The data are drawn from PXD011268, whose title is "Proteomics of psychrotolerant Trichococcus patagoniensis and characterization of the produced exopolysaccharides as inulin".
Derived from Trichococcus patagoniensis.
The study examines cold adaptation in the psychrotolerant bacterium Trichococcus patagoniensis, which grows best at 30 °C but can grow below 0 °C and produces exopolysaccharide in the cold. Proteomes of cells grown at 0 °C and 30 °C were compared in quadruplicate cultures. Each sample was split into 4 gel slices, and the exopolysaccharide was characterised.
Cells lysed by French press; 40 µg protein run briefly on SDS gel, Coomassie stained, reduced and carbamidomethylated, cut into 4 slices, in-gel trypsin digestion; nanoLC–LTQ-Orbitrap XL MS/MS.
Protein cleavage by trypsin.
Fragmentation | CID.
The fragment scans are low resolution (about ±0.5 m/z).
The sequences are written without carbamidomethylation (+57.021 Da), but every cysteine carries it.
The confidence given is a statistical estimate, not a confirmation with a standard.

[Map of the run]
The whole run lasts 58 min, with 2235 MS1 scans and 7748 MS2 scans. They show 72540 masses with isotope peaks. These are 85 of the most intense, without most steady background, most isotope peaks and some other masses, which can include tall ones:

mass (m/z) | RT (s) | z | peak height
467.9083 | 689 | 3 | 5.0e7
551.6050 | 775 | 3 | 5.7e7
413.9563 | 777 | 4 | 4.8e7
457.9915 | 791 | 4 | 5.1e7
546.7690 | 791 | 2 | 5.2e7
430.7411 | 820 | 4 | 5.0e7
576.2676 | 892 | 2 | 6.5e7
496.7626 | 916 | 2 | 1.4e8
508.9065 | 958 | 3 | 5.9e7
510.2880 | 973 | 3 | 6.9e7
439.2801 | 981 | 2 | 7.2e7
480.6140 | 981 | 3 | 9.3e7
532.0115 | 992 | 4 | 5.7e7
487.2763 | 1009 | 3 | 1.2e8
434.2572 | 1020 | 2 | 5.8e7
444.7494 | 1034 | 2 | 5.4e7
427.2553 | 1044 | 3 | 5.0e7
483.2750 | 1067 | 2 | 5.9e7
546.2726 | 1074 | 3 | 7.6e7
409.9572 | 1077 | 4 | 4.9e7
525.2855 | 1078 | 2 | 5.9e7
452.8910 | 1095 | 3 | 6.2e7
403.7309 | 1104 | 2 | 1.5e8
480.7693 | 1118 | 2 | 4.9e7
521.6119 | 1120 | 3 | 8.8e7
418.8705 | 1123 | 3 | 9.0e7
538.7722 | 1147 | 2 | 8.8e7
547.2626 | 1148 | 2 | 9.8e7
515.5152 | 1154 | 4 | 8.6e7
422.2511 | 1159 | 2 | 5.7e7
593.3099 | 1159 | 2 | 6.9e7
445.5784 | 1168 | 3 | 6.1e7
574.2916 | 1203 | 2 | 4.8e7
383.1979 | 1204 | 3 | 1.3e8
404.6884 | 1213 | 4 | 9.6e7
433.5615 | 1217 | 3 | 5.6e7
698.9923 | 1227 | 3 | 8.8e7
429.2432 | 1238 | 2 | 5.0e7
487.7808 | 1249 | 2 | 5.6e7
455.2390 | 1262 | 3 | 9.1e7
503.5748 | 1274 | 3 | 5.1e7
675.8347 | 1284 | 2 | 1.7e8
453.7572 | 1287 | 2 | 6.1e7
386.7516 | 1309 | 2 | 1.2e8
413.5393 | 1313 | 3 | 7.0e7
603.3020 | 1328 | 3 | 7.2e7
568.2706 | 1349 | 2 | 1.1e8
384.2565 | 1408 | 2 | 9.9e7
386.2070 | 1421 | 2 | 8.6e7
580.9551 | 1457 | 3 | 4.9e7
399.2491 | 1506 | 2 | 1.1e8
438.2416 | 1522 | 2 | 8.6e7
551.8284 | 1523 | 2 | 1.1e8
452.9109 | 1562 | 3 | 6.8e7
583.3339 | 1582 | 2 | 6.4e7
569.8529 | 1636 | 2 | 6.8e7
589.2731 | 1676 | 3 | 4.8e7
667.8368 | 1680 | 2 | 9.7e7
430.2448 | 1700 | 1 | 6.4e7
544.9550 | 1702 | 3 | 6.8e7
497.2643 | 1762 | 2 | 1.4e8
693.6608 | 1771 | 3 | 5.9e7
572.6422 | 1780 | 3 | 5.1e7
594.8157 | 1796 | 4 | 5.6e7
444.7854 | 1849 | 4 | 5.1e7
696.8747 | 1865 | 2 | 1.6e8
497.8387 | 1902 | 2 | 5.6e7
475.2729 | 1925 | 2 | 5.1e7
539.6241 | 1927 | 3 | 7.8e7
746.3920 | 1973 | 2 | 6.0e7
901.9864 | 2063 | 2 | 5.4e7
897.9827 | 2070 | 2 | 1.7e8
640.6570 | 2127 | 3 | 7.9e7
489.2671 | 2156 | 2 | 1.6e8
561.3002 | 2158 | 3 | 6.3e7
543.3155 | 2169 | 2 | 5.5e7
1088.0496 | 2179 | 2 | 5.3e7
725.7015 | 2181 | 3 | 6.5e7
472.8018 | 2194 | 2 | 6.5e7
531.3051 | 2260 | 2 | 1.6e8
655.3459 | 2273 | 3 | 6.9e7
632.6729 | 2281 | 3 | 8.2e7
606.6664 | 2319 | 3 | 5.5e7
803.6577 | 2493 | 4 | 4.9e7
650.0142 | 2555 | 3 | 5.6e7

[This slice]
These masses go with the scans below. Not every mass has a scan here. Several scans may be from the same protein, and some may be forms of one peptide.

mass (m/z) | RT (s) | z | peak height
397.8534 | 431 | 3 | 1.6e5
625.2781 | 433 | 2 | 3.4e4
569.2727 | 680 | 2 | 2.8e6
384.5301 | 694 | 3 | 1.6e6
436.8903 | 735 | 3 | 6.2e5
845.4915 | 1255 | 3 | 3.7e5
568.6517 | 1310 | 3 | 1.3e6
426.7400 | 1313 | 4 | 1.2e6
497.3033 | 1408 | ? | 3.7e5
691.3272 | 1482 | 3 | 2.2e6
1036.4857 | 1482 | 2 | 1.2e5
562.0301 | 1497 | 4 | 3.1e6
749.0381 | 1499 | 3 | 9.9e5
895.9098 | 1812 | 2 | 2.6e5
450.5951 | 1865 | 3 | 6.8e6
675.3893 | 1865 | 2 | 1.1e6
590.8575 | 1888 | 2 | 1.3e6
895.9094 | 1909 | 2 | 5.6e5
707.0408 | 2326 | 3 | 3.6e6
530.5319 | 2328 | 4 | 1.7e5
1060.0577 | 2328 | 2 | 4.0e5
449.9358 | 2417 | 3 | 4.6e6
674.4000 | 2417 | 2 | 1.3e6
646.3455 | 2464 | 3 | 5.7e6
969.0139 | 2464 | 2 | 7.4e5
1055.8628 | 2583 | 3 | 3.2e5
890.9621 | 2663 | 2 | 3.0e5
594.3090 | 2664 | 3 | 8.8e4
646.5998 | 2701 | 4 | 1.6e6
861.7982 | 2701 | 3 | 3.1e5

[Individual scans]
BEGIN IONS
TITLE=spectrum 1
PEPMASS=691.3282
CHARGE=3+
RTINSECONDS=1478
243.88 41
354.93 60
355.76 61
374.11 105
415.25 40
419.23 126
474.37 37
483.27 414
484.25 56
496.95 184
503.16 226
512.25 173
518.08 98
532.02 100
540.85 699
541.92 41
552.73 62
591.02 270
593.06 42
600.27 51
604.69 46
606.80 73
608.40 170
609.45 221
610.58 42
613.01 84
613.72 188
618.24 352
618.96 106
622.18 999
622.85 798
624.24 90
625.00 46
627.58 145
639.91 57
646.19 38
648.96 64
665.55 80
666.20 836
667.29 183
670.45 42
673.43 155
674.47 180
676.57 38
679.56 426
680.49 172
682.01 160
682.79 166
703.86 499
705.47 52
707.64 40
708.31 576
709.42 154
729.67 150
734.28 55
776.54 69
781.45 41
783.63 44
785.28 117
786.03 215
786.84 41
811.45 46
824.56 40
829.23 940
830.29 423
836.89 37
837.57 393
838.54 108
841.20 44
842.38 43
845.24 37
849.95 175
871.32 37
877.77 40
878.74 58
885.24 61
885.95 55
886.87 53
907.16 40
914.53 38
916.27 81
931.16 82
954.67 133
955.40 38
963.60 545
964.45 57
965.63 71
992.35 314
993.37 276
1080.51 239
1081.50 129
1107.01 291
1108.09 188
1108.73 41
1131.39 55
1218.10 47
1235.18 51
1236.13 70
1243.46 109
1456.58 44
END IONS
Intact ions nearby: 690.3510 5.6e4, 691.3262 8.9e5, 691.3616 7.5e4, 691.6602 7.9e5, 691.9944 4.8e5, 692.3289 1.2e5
Peak identities: 374.11 -> y4, 503.16 -> y5, 666.20 -> y6, 829.23 -> y7, 992.35 -> y8, 496.95 -> y8²⁺, 618.24 -> y10²⁺, 682.79 -> y11²⁺, 845.24 -> y14²⁺, 512.25 -> b4, 708.31 -> b6, 419.23 -> b7²⁺, 483.27 -> b8²⁺, 1080.51 -> b9, 540.85 -> b9²⁺, 1243.46 -> b10, 622.18 -> b10²⁺, 703.86 -> b11²⁺, 785.28 -> b12²⁺, 849.95 -> b13²⁺, 963.60 -> b16²⁺, 667.29 -> y6 iso1, 709.42 -> b6 iso1, 830.29 -> y7 iso1, 1081.50 -> b9 iso1
Candidate: RPEEPVEQDYYYEGGIK
Conf.: almost certain
Other candidates: none found

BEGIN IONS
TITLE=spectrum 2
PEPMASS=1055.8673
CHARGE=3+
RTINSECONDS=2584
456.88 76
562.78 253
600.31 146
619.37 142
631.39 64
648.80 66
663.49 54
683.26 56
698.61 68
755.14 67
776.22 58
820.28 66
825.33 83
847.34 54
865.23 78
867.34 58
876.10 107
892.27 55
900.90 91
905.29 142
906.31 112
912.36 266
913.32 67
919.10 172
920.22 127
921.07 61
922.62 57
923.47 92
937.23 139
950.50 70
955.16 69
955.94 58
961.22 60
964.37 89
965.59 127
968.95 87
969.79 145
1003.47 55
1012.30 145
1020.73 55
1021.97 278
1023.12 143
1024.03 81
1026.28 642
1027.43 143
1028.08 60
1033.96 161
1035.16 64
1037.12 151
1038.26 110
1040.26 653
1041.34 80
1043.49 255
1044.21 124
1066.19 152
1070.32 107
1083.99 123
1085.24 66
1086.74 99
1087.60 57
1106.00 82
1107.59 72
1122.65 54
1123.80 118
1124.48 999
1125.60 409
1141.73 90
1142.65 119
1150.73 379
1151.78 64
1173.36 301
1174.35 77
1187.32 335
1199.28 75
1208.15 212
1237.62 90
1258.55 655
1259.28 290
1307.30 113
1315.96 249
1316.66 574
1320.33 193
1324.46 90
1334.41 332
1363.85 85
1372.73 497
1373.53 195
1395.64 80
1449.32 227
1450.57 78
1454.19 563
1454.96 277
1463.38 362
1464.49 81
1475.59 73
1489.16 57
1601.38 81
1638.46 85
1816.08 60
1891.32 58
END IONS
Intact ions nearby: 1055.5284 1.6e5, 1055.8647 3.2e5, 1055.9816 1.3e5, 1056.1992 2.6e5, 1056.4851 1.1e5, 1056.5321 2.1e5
Peak identities: 600.31 -> y5, 825.33 -> y7, 456.88 -> y8²⁺, 1124.48 -> y10, 562.78 -> y10²⁺, 1237.62 -> y11, 619.37 -> y11²⁺, 1395.64 -> y13, 698.61 -> y13²⁺, 755.14 -> y14²⁺, 900.90 -> y16²⁺, 965.59 -> y17²⁺, 1021.97 -> y18²⁺, 1086.74 -> y19²⁺, 1150.73 -> y20²⁺, 1208.15 -> y21²⁺, 1258.55 -> y22²⁺, 1315.96 -> y23²⁺, 1372.73 -> y24²⁺, 1454.19 -> y25²⁺, 865.23 -> b7, 1122.65 -> b9, 964.37 -> b16²⁺, 1107.59 -> y10-NH3, 1141.73 -> y20-H2O²⁺, 1199.28 -> y21-H2O²⁺, 1307.30 -> y23-H2O²⁺, 1363.85 -> y24-H2O²⁺, 631.39 -> b5-H2O, 847.34 -> b7-H2O, 1475.59 -> b12-H2O, 1125.60 -> y10 iso1
Candidate: EKYLDTDQELEEYLASIPDSPKPSIQR selected as M+1
Conf.: highly likely
Other candidates: none found

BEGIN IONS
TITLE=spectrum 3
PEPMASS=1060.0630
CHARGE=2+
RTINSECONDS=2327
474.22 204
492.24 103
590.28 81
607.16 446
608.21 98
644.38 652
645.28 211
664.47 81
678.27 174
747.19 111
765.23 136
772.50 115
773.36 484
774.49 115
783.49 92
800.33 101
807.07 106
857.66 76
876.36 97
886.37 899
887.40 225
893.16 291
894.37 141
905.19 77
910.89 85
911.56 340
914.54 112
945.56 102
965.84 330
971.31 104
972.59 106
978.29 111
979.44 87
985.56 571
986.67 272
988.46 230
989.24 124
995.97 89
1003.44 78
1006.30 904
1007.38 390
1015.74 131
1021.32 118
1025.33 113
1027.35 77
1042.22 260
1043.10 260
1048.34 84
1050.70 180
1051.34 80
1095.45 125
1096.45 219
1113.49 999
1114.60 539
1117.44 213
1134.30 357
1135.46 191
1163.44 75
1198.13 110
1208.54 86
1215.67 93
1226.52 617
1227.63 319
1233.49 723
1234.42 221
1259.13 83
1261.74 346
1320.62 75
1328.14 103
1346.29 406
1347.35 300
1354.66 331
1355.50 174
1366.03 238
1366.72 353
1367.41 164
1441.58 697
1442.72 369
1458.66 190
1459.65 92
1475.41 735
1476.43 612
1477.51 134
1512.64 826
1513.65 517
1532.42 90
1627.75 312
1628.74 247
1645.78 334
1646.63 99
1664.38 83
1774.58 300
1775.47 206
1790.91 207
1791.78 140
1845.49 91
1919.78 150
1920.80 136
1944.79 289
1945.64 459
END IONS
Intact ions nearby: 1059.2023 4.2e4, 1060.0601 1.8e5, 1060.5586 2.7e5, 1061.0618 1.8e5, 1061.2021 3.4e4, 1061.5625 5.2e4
Peak identities: 474.22 -> y4, 644.38 -> y6, 773.36 -> y7, 886.37 -> y8, 985.56 -> y9, 1113.49 -> y10, 1226.52 -> y11, 1354.66 -> y12, 1441.58 -> y13, 1512.64 -> y14, 1627.75 -> y15, 1790.91 -> y16, 1919.78 -> y17, 492.24 -> b4, 607.16 -> b5, 678.27 -> b6, 765.23 -> b7, 893.16 -> b8, 1006.30 -> b9, 1134.30 -> b10, 1233.49 -> b11, 1475.41 -> b13, 1645.78 -> b15, 1774.58 -> b16, 1944.79 -> b18, 1095.45 -> y10-H2O, 1096.45 -> y10-NH3, 1208.54 -> y11-H2O, 590.28 -> b5-NH3, 747.19 -> b7-H2O, 876.36 -> b8-NH3, 988.46 -> b9-H2O, 1117.44 -> b10-NH3, 1458.66 -> b13-NH3, 608.21 -> b5 iso1, 645.28 -> y6 iso1, 774.49 -> y7 iso1, 887.40 -> y8 iso1, 986.67 -> y9 iso1, 1007.38 -> b9 iso1, 1114.60 -> y10 iso1, 1135.46 -> b10 iso1, 1227.63 -> y11 iso1, 1234.42 -> b11 iso1, 1355.50 -> y12 iso1, 1442.72 -> y13 iso1, 1459.65 -> b13-NH3 iso1, 1476.43 -> b13 iso1, 1513.65 -> y14 iso1, 1628.74 -> y15 iso1, 1646.63 -> b15 iso1, 1775.47 -> b16 iso1, 1791.78 -> y16 iso1, 1920.80 -> y17 iso1
Candidate: AKEYDASQIQVLEGLEAVR
Conf.: almost certain
Other candidates: none found

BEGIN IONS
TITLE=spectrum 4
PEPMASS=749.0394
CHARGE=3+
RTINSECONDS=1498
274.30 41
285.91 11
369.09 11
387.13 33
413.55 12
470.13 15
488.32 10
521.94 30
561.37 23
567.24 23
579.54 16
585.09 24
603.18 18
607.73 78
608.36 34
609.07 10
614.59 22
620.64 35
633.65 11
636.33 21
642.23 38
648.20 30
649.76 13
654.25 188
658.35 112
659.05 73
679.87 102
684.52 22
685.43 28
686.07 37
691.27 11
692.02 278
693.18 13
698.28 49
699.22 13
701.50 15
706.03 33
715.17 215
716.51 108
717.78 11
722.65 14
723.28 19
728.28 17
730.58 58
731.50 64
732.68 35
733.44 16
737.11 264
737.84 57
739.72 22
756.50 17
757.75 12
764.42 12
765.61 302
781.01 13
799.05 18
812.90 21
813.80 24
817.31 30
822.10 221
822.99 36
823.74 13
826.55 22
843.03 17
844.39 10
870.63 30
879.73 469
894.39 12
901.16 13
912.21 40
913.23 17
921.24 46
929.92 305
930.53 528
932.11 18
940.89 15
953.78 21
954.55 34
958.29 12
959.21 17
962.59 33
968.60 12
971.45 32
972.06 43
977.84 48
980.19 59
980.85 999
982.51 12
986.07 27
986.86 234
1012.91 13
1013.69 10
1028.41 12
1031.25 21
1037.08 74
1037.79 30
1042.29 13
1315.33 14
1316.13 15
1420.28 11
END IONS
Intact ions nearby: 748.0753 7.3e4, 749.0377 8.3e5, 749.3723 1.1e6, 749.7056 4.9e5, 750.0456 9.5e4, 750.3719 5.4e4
Peak identities: 274.30 -> y2, 561.37 -> y5, 826.55 -> y7, 521.94 -> y9²⁺, 715.17 -> y13²⁺, 765.61 -> y14²⁺, 822.10 -> y15²⁺, 879.73 -> y16²⁺, 929.92 -> y17²⁺, 980.85 -> y18²⁺, 654.25 -> y18³⁺, 1037.08 -> y19²⁺, 692.02 -> y19³⁺, 387.13 -> b4, 716.51 -> b7, 817.31 -> b8, 930.53 -> b9, 986.86 -> b19²⁺, 658.35 -> y12²⁺ or b19³⁺
Candidate: GDITTDLTITGDTDKHGTEVR
Conf.: almost certain
Other candidates: none found

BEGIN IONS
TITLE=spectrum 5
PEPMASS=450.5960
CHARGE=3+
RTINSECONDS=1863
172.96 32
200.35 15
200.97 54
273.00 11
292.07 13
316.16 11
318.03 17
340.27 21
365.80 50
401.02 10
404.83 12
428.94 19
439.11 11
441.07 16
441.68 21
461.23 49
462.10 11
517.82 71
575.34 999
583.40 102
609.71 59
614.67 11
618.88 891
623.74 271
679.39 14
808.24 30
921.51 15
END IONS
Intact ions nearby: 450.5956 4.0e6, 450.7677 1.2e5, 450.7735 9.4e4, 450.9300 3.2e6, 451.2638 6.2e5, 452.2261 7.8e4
Peak identities: 679.39 -> y6, 340.27 -> y6²⁺, 808.24 -> y7, 921.51 -> y8, 461.23 -> y8²⁺, 517.82 -> y9²⁺, 575.34 -> y10²⁺, 618.88 -> y11²⁺, 200.97 -> b2, 609.71 -> y11-H2O²⁺, 172.96 -> a2
Candidate: LSDLIEAAKYVK
Conf.: almost certain
Other candidates: none found

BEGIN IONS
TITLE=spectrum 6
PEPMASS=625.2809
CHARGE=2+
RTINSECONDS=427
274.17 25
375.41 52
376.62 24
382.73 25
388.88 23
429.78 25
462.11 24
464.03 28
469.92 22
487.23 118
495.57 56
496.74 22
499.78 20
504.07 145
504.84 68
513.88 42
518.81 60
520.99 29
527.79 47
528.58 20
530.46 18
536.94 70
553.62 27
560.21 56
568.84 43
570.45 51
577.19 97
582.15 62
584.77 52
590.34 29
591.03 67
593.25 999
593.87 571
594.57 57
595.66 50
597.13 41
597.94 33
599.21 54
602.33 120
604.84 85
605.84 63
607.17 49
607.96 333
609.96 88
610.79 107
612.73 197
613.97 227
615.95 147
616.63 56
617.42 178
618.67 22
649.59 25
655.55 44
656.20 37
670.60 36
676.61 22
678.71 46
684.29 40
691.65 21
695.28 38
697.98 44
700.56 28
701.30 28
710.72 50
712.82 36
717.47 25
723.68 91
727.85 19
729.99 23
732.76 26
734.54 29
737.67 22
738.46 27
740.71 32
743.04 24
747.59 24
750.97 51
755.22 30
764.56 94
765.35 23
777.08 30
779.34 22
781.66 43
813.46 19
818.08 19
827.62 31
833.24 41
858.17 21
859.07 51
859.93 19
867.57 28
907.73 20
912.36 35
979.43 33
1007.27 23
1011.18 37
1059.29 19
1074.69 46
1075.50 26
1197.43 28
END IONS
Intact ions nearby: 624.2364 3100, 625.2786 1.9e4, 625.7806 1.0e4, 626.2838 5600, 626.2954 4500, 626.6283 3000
Peak identities: 617.42 -> y5, 764.56 -> y6
Candidate: [Acetyl]-AENEM[Oxidation]NKAER
Conf.: highly likely
Other candidates: none found

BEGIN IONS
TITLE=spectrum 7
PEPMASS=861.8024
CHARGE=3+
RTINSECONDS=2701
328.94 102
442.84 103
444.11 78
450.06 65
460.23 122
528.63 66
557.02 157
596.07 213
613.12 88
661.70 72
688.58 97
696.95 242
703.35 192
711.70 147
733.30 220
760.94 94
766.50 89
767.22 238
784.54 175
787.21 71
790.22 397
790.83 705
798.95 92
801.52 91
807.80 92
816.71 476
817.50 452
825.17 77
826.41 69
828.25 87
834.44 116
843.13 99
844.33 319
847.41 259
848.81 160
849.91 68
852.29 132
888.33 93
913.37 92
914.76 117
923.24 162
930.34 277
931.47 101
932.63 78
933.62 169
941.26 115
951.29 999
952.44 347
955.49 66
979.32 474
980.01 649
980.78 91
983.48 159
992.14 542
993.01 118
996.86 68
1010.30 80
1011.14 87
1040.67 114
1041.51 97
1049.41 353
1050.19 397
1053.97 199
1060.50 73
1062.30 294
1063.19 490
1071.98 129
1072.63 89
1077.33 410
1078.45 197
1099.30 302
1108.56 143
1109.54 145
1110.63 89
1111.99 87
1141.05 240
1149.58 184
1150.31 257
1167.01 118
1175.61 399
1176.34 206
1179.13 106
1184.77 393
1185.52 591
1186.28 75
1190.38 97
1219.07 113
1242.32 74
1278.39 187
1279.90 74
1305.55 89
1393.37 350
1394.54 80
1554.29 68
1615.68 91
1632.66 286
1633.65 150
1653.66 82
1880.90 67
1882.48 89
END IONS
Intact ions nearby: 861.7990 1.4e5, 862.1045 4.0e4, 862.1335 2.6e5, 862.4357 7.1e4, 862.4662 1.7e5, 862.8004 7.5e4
Peak identities: 460.23 -> y4, 703.35 -> y6, 930.34 -> y8, 1077.33 -> y9, 1190.38 -> y10, 1305.55 -> y11, 1632.66 -> y14, 816.71 -> y14²⁺, 992.14 -> y17²⁺, 661.70 -> y17³⁺, 1049.41 -> y18²⁺, 1099.30 -> y19²⁺, 1185.52 -> y21²⁺, 790.22 -> y21³⁺, 828.25 -> y22³⁺, 852.29 -> b8, 951.29 -> b9, 1278.39 -> b12, 1393.37 -> b13, 1653.66 -> b15, 1880.90 -> b17, 941.26 -> b17²⁺, 1062.30 -> b19²⁺, 1175.61 -> b21²⁺, 1219.07 -> b22²⁺, 328.94 -> y3-H2O, 913.37 -> y8-NH3, 1060.50 -> y9-NH3, 1615.68 -> y14-NH3, 923.24 -> y16²⁺ or a9, 1149.58 -> y20²⁺ or b11, 931.47 -> y8 iso1, 952.44 -> b9 iso1, 1078.45 -> y9 iso1, 1394.54 -> b13 iso1, 1633.65 -> y14 iso1
Candidate: TIATVDHNVPTEDIFNIKDLISK
Conf.: almost certain
Other candidates: none found

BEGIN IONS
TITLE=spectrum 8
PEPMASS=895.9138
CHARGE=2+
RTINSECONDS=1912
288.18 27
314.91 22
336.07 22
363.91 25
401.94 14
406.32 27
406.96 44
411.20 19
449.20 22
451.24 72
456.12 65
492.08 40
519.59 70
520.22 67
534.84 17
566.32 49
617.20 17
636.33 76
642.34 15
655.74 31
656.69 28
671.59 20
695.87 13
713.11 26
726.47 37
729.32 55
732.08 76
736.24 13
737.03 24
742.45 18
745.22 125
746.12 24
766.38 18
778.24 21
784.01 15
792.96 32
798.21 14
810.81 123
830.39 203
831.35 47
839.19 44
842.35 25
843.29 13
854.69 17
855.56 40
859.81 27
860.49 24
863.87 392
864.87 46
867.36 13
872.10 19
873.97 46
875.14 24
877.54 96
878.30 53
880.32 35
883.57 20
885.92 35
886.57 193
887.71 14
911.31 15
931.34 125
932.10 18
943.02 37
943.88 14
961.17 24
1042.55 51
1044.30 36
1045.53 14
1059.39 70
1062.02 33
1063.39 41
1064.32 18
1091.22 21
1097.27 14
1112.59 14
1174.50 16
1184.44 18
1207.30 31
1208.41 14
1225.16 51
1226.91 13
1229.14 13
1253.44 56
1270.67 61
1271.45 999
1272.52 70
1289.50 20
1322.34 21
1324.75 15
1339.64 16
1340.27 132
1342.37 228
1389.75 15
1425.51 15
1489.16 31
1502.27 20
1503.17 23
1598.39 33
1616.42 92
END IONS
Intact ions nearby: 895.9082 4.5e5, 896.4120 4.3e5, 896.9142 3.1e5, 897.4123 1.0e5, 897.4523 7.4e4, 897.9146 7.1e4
Peak identities: 288.18 -> y2, 451.24 -> y3, 566.32 -> y4, 729.32 -> y5, 830.39 -> y6, 931.34 -> y7, 1059.39 -> y8, 1271.45 -> y10, 636.33 -> y10²⁺, 1342.37 -> y11, 745.22 -> y12²⁺, 810.81 -> y13²⁺, 449.20 -> b4, 520.22 -> b5, 732.08 -> b7, 961.17 -> b9, 1340.27 -> b12, 1616.42 -> b14, 1253.44 -> y10-H2O, 842.35 -> b8-H2O, 1044.30 -> b10-H2O, 1207.30 -> b11-H2O, 1322.34 -> b12-H2O, 492.08 -> a5, 886.57 -> p-H2O²⁺, 831.35 -> y6 iso1, 1272.52 -> y10 iso1
Candidate: IGMM[Oxidation]APDQTTYDYLR
Conf.: more likely than not
Other candidates: IGM[Oxidation]MAPDQTTYDYLR - less likely

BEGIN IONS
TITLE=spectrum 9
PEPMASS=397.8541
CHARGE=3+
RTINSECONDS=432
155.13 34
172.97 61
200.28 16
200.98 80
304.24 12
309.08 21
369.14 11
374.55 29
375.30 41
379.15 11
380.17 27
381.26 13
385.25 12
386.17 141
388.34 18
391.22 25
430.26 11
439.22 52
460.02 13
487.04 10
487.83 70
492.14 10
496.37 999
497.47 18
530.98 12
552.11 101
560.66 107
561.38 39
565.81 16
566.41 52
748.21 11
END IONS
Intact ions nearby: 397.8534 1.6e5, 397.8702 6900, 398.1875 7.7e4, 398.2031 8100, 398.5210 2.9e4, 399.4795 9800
Peak identities: 375.30 -> y3, 309.08 -> y5²⁺, 439.22 -> y7²⁺, 496.37 -> y8²⁺, 560.66 -> y9²⁺, 552.11 -> y9-H2O²⁺ or y9-NH3²⁺
Candidate: AENEMNKAER
Conf.: almost certain
Other candidates: none found

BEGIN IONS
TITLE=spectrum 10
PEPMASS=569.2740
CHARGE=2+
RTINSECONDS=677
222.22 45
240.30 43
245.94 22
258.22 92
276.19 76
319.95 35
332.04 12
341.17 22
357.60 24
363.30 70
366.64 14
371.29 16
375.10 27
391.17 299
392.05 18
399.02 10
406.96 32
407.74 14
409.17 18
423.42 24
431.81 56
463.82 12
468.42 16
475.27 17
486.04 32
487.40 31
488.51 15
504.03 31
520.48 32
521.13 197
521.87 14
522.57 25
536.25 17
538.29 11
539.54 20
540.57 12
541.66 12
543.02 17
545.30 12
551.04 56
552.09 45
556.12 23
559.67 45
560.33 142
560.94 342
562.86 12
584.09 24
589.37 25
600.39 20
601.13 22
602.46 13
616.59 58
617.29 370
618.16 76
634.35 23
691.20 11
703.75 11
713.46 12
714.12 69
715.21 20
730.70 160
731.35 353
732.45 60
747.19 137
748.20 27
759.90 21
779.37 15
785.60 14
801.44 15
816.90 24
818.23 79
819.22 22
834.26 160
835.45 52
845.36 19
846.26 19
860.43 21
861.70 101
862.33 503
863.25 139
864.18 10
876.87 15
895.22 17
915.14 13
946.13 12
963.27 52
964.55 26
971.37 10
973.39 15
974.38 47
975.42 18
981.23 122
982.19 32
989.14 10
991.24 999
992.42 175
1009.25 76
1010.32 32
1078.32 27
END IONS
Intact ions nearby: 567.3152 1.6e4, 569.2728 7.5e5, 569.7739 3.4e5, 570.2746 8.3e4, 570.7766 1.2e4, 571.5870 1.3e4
Peak identities: 276.19 -> y2, 521.13 -> y4, 747.19 -> y6, 818.23 -> y7, 981.23 -> y8, 319.95 -> b2, 391.17 -> b3, 617.29 -> b5, 731.35 -> b6, 862.33 -> b7, 991.24 -> b8, 258.22 -> y2-H2O, 974.38 -> b8-NH3, 834.26 -> a7, 560.33 -> p-H2O²⁺, 392.05 -> b3 iso1, 618.16 -> b5 iso1, 732.45 -> b6 iso1, 748.20 -> y6 iso1, 819.22 -> y7 iso1, 863.25 -> b7 iso1, 975.42 -> b8-NH3 iso1, 982.19 -> y8 iso1, 992.42 -> b8 iso1
Candidate: RYAPENMEK
Conf.: almost certain
Other candidates: none found

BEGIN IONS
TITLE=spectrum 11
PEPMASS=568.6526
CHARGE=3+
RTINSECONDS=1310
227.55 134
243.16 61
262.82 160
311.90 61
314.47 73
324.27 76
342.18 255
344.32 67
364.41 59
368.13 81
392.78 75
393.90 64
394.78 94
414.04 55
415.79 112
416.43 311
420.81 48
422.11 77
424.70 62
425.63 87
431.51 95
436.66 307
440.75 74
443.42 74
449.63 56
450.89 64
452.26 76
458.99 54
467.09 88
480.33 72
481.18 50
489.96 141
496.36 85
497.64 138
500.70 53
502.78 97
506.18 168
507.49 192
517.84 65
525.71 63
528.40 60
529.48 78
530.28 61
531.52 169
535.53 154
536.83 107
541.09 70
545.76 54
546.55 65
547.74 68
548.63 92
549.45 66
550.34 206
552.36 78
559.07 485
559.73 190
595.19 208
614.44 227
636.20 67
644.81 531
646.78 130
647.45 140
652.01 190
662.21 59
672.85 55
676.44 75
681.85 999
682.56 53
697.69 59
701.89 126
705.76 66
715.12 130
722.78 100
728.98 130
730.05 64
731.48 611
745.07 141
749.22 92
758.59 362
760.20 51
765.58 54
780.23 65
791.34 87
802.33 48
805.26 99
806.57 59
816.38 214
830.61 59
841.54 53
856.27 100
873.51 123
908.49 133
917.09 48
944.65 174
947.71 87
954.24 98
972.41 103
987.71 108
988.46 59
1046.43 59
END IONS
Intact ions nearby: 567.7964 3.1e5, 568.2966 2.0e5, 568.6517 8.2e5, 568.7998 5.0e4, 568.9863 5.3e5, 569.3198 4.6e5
Peak identities: 416.43 -> y4, 614.44 -> y6, 816.38 -> y8, 944.65 -> y9, 529.48 -> y10²⁺, 681.85 -> y13²⁺, 731.48 -> y14²⁺, 243.16 -> b3, 342.18 -> b4, 647.45 -> b7, 480.33 -> b10²⁺, 644.81 -> b13²⁺, 765.58 -> b16²⁺
Candidate: GGKVPAHIQAMVVPGSR
Conf.: almost certain
Other candidates: none found

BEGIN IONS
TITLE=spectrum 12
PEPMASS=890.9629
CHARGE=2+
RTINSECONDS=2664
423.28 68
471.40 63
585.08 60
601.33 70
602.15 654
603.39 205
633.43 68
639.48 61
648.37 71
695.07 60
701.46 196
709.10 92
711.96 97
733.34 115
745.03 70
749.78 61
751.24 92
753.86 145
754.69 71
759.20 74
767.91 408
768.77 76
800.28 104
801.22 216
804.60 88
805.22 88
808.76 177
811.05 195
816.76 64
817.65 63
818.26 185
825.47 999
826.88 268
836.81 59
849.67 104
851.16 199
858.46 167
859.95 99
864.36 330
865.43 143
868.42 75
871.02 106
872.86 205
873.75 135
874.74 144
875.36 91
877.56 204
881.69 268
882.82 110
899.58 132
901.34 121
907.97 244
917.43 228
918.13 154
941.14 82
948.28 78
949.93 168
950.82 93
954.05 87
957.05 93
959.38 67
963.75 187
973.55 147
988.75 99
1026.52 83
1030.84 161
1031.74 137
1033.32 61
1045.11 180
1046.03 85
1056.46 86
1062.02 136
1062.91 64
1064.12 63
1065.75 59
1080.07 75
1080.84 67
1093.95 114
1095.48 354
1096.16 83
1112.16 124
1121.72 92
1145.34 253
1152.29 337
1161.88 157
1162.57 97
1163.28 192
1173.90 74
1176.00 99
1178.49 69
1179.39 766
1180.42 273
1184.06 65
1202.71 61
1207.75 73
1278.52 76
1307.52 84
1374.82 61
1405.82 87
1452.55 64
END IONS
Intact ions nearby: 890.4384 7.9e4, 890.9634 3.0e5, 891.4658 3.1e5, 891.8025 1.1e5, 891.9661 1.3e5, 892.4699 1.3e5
Peak identities: 602.15 -> y5, 701.46 -> y6, 864.36 -> y7, 639.48 -> y11²⁺, 818.26 -> b7, 917.43 -> b8, 1179.39 -> b10, 1307.52 -> b11, 767.91 -> b13²⁺, 825.47 -> b14²⁺, 800.28 -> b7-H2O, 801.22 -> b7-NH3, 865.43 -> y7 iso1, 1180.42 -> b10 iso1
Candidate: NFIEENAVYVKNLDI
Conf.: almost certain
Other candidates: none found

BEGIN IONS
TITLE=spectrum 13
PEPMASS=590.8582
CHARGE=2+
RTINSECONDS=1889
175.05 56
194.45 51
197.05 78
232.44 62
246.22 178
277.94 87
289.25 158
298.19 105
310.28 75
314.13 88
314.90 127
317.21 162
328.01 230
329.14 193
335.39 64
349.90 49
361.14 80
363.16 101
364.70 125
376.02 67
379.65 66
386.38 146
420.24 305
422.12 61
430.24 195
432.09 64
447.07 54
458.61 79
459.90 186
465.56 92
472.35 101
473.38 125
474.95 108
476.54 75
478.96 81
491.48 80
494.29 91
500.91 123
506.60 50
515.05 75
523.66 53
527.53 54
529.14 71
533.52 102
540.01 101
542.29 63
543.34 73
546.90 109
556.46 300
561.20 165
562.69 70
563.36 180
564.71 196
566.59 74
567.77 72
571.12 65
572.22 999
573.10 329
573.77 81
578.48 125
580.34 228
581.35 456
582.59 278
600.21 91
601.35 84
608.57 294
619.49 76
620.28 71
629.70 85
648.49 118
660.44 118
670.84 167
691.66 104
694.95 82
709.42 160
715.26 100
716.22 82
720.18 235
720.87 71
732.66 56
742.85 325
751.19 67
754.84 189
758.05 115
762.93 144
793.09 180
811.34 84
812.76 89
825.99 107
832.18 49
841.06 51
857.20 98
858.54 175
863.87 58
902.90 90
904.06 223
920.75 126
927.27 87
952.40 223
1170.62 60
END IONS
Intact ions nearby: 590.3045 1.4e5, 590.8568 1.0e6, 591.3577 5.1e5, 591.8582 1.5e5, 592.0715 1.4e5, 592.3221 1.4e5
Peak identities: 175.05 -> y1, 246.22 -> y2, 317.21 -> y3, 430.24 -> y4, 543.34 -> y5, 600.21 -> y6, 478.96 -> y9²⁺, 581.35 -> b5, 420.24 -> y8-H2O²⁺, 563.36 -> b5-H2O, 197.05 -> a2
Candidate: [Gln->pyro-Glu]-QIVEKGLLAAR
Conf.: almost certain
Other candidates: none found

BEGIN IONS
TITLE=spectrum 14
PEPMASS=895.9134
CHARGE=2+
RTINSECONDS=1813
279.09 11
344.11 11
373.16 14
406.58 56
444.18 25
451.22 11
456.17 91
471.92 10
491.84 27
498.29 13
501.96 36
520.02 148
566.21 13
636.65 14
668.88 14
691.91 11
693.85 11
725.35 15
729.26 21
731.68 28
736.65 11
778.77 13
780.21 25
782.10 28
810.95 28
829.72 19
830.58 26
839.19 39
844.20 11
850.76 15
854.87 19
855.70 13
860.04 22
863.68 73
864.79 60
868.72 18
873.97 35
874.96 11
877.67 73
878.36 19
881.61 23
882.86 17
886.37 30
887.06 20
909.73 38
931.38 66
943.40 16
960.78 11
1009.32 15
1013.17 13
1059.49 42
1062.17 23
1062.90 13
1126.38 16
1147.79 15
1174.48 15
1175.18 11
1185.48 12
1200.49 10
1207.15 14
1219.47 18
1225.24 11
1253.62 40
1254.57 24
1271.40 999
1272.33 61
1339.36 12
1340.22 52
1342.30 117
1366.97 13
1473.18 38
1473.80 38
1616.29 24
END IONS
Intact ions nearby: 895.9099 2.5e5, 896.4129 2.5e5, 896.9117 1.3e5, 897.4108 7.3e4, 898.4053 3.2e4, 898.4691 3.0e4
Peak identities: 729.26 -> y5, 931.38 -> y7, 1059.49 -> y8, 1271.40 -> y10, 1342.30 -> y11, 810.95 -> y13²⁺, 839.19 -> y14²⁺, 520.02 -> b5, 860.04 -> b8, 1062.17 -> b10, 1340.22 -> b12, 501.96 -> b5-H2O, 1272.33 -> y10 iso1
Candidate: IGM[Oxidation]MAPDQTTYDYLR
Conf.: highly likely
Other candidates: IGMM[Oxidation]APDQTTYDYLR - less likely

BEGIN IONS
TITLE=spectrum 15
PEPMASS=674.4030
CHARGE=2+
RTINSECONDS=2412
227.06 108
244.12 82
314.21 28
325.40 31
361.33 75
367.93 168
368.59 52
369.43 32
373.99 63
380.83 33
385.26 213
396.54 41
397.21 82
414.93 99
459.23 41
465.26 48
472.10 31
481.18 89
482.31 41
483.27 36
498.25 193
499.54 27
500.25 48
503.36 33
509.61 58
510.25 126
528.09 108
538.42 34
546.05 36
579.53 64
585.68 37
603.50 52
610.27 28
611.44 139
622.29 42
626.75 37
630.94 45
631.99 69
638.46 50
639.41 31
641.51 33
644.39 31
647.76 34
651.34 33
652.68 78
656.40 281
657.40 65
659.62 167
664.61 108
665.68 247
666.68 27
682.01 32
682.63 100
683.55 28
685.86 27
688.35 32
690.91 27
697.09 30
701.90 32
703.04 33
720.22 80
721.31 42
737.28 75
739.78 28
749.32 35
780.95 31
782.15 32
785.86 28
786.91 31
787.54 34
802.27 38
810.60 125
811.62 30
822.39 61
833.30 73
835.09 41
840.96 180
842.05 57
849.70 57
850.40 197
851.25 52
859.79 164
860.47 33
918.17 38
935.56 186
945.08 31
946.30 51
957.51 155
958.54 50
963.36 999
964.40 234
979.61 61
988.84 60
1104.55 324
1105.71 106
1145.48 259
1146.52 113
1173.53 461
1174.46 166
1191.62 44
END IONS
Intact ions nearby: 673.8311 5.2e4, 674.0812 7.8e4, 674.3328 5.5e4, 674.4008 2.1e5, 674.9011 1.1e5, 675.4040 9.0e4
Peak identities: 385.26 -> y3, 498.25 -> y4, 611.44 -> y5, 682.63 -> y6, 810.60 -> y7, 957.51 -> y8, 1104.55 -> y9, 244.12 -> b2, 737.28 -> b6, 850.40 -> b7, 963.36 -> b8, 1173.53 -> b10, 481.18 -> y4-NH3, 227.06 -> b2-NH3, 720.22 -> b6-NH3, 833.30 -> b7-NH3, 510.25 -> a4, 683.55 -> y6 iso1, 721.31 -> b6-NH3 iso1, 811.62 -> y7 iso1, 851.25 -> b7 iso1, 958.54 -> y8 iso1, 964.40 -> b8 iso1, 1105.71 -> y9 iso1, 1174.46 -> b10 iso1
Candidate: SRFFQAILPIR
Conf.: almost certain
Other candidates: none found

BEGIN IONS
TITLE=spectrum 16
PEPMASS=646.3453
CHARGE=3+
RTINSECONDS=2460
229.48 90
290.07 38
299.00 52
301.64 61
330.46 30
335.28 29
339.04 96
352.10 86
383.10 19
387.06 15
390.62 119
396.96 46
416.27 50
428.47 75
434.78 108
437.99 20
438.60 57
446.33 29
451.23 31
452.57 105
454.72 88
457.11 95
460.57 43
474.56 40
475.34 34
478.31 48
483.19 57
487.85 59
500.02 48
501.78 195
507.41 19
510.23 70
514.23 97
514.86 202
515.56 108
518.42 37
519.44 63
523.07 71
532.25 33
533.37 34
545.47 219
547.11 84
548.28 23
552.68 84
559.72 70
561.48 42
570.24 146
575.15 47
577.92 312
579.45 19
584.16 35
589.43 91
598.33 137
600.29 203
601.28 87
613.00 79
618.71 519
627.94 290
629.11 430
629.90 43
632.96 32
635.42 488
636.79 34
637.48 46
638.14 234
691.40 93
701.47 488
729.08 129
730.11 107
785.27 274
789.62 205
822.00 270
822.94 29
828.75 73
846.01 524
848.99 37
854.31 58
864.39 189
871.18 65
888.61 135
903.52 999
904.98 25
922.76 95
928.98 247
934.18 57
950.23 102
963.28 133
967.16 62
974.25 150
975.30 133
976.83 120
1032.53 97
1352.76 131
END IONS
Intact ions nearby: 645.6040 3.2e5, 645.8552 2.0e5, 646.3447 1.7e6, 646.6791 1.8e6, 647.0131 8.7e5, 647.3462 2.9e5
Compared with scan 12, the neutral mass is about 156.10 Da heavier. Shared peaks include scan 12's y6 and y7. Moved by the same mass, divided by the ion's charge: scan 12's b13²⁺ to 846.01 (b14²⁺ here).
Peak identities: 301.64 -> y5²⁺, 701.47 -> y6, 864.39 -> y7, 452.57 -> b7²⁺, 487.85 -> b8²⁺, 618.71 -> b10²⁺, 789.62 -> b13²⁺, 846.01 -> b14²⁺, 457.11 -> y4-NH3, 514.23 -> b4-NH3, 903.52 -> b15²⁺ or b7
Candidate: RNFIEENAVYVKNLDI
Conf.: almost certain
Other candidates: none found

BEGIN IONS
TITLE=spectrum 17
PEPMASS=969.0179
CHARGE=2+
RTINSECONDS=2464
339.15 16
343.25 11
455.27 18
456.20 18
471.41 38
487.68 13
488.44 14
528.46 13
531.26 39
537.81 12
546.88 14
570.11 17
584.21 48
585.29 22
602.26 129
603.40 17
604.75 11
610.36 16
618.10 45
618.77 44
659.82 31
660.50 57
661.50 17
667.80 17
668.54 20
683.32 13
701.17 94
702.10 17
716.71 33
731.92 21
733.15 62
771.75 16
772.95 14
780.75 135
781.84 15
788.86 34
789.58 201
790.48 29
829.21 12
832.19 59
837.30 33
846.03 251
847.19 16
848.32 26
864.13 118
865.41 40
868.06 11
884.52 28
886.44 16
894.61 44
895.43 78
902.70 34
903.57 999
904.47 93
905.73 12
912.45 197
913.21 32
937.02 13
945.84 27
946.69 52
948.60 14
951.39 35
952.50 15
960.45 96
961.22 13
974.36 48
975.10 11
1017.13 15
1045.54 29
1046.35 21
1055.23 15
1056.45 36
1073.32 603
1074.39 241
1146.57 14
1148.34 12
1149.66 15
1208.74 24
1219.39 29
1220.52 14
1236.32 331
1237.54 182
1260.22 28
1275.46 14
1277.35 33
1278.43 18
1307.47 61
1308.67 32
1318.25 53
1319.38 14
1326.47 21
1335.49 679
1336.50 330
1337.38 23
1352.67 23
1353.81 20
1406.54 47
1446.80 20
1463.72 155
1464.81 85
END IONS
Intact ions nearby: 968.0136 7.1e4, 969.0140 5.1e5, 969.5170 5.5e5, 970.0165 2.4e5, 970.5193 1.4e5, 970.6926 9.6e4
Same neutral mass as scan 16, at another charge and at about the same time. Recurring here: scan 16's b14²⁺, y6 and y7.
Peak identities: 602.26 -> y5, 701.17 -> y6, 864.13 -> y7, 1406.54 -> y12, 531.26 -> b4, 974.36 -> b8, 1073.32 -> b9, 1236.32 -> b10, 1335.49 -> b11, 1463.72 -> b12, 846.03 -> b14²⁺, 584.21 -> y5-H2O, 1056.45 -> b9-NH3, 1219.39 -> b10-NH3, 789.58 -> b13²⁺ or b6, 903.57 -> b15²⁺ or b7, 603.40 -> y5 iso1, 702.10 -> y6 iso1, 1074.39 -> b9 iso1, 1220.52 -> b10-NH3 iso1, 1336.50 -> b11 iso1, 1464.81 -> b12 iso1
Candidate: RNFIEENAVYVKNLDI
Conf.: almost certain
Other candidates: none found

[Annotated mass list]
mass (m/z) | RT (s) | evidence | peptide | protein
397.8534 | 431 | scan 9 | AENEMNKAER | gyrB
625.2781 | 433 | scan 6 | [Acetyl]-AENEM[Oxidation]NKAER | gyrB
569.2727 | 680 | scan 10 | RYAPENMEK | leuC
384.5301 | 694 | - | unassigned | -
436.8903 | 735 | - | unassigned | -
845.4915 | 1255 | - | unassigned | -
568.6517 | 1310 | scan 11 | GGKVPAHIQAMVVPGSR | leuC
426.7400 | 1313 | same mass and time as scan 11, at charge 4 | GGKVPAHIQAMVVPGSR | leuC
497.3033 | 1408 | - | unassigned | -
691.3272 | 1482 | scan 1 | RPEEPVEQDYYYEGGIK | gyrB
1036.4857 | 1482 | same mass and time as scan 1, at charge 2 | RPEEPVEQDYYYEGGIK | gyrB
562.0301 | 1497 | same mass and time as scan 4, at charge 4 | GDITTDLTITGDTDKHGTEVR | gyrB
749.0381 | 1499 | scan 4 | GDITTDLTITGDTDKHGTEVR | gyrB
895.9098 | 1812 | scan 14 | IGM[Oxidation]MAPDQTTYDYLR (site uncertain) | leuC
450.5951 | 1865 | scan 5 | LSDLIEAAKYVK | leuC
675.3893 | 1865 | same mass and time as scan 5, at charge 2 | LSDLIEAAKYVK | leuC
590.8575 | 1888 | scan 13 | [Gln->pyro-Glu]-QIVEKGLLAAR | gyrB
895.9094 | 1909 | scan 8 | IGMM[Oxidation]APDQTTYDYLR (site uncertain) | leuC
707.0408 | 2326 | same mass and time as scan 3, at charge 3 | AKEYDASQIQVLEGLEAVR | gyrB
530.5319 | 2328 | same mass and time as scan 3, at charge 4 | AKEYDASQIQVLEGLEAVR | gyrB
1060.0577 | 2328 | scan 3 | AKEYDASQIQVLEGLEAVR | gyrB
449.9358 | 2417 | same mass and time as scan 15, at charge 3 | SRFFQAILPIR | gyrB
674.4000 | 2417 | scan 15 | SRFFQAILPIR | gyrB
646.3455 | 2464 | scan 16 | RNFIEENAVYVKNLDI | gyrB
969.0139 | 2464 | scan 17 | RNFIEENAVYVKNLDI | gyrB
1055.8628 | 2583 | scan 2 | EKYLDTDQELEEYLASIPDSPKPSIQR selected as M+1 | gyrB
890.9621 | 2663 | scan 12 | NFIEENAVYVKNLDI | gyrB
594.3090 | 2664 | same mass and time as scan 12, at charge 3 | NFIEENAVYVKNLDI | gyrB
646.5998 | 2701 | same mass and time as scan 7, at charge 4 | TIATVDHNVPTEDIFNIKDLISK | leuC
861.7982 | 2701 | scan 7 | TIATVDHNVPTEDIFNIKDLISK | leuC

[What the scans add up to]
- Scans 1, 2, 3, 4, 6, 9, 12, 13, 15, 16 and 17: 9 peptides of DNA gyrase subunit B (gyrB, A0A2T5IIJ3). These scans cover residues 2-30, 157-177, 218-234, 381-391, 448-458, 553-579 and 630-645 of its 645 residues.
- Scans 5, 7, 8, 10, 11 and 14: 5 peptides of 3-isopropylmalate dehydratase large subunit (leuC, A0A2T5IAZ2). These scans cover residues 57-79, 229-243, 246-254 and 342-370 of its 462 residues.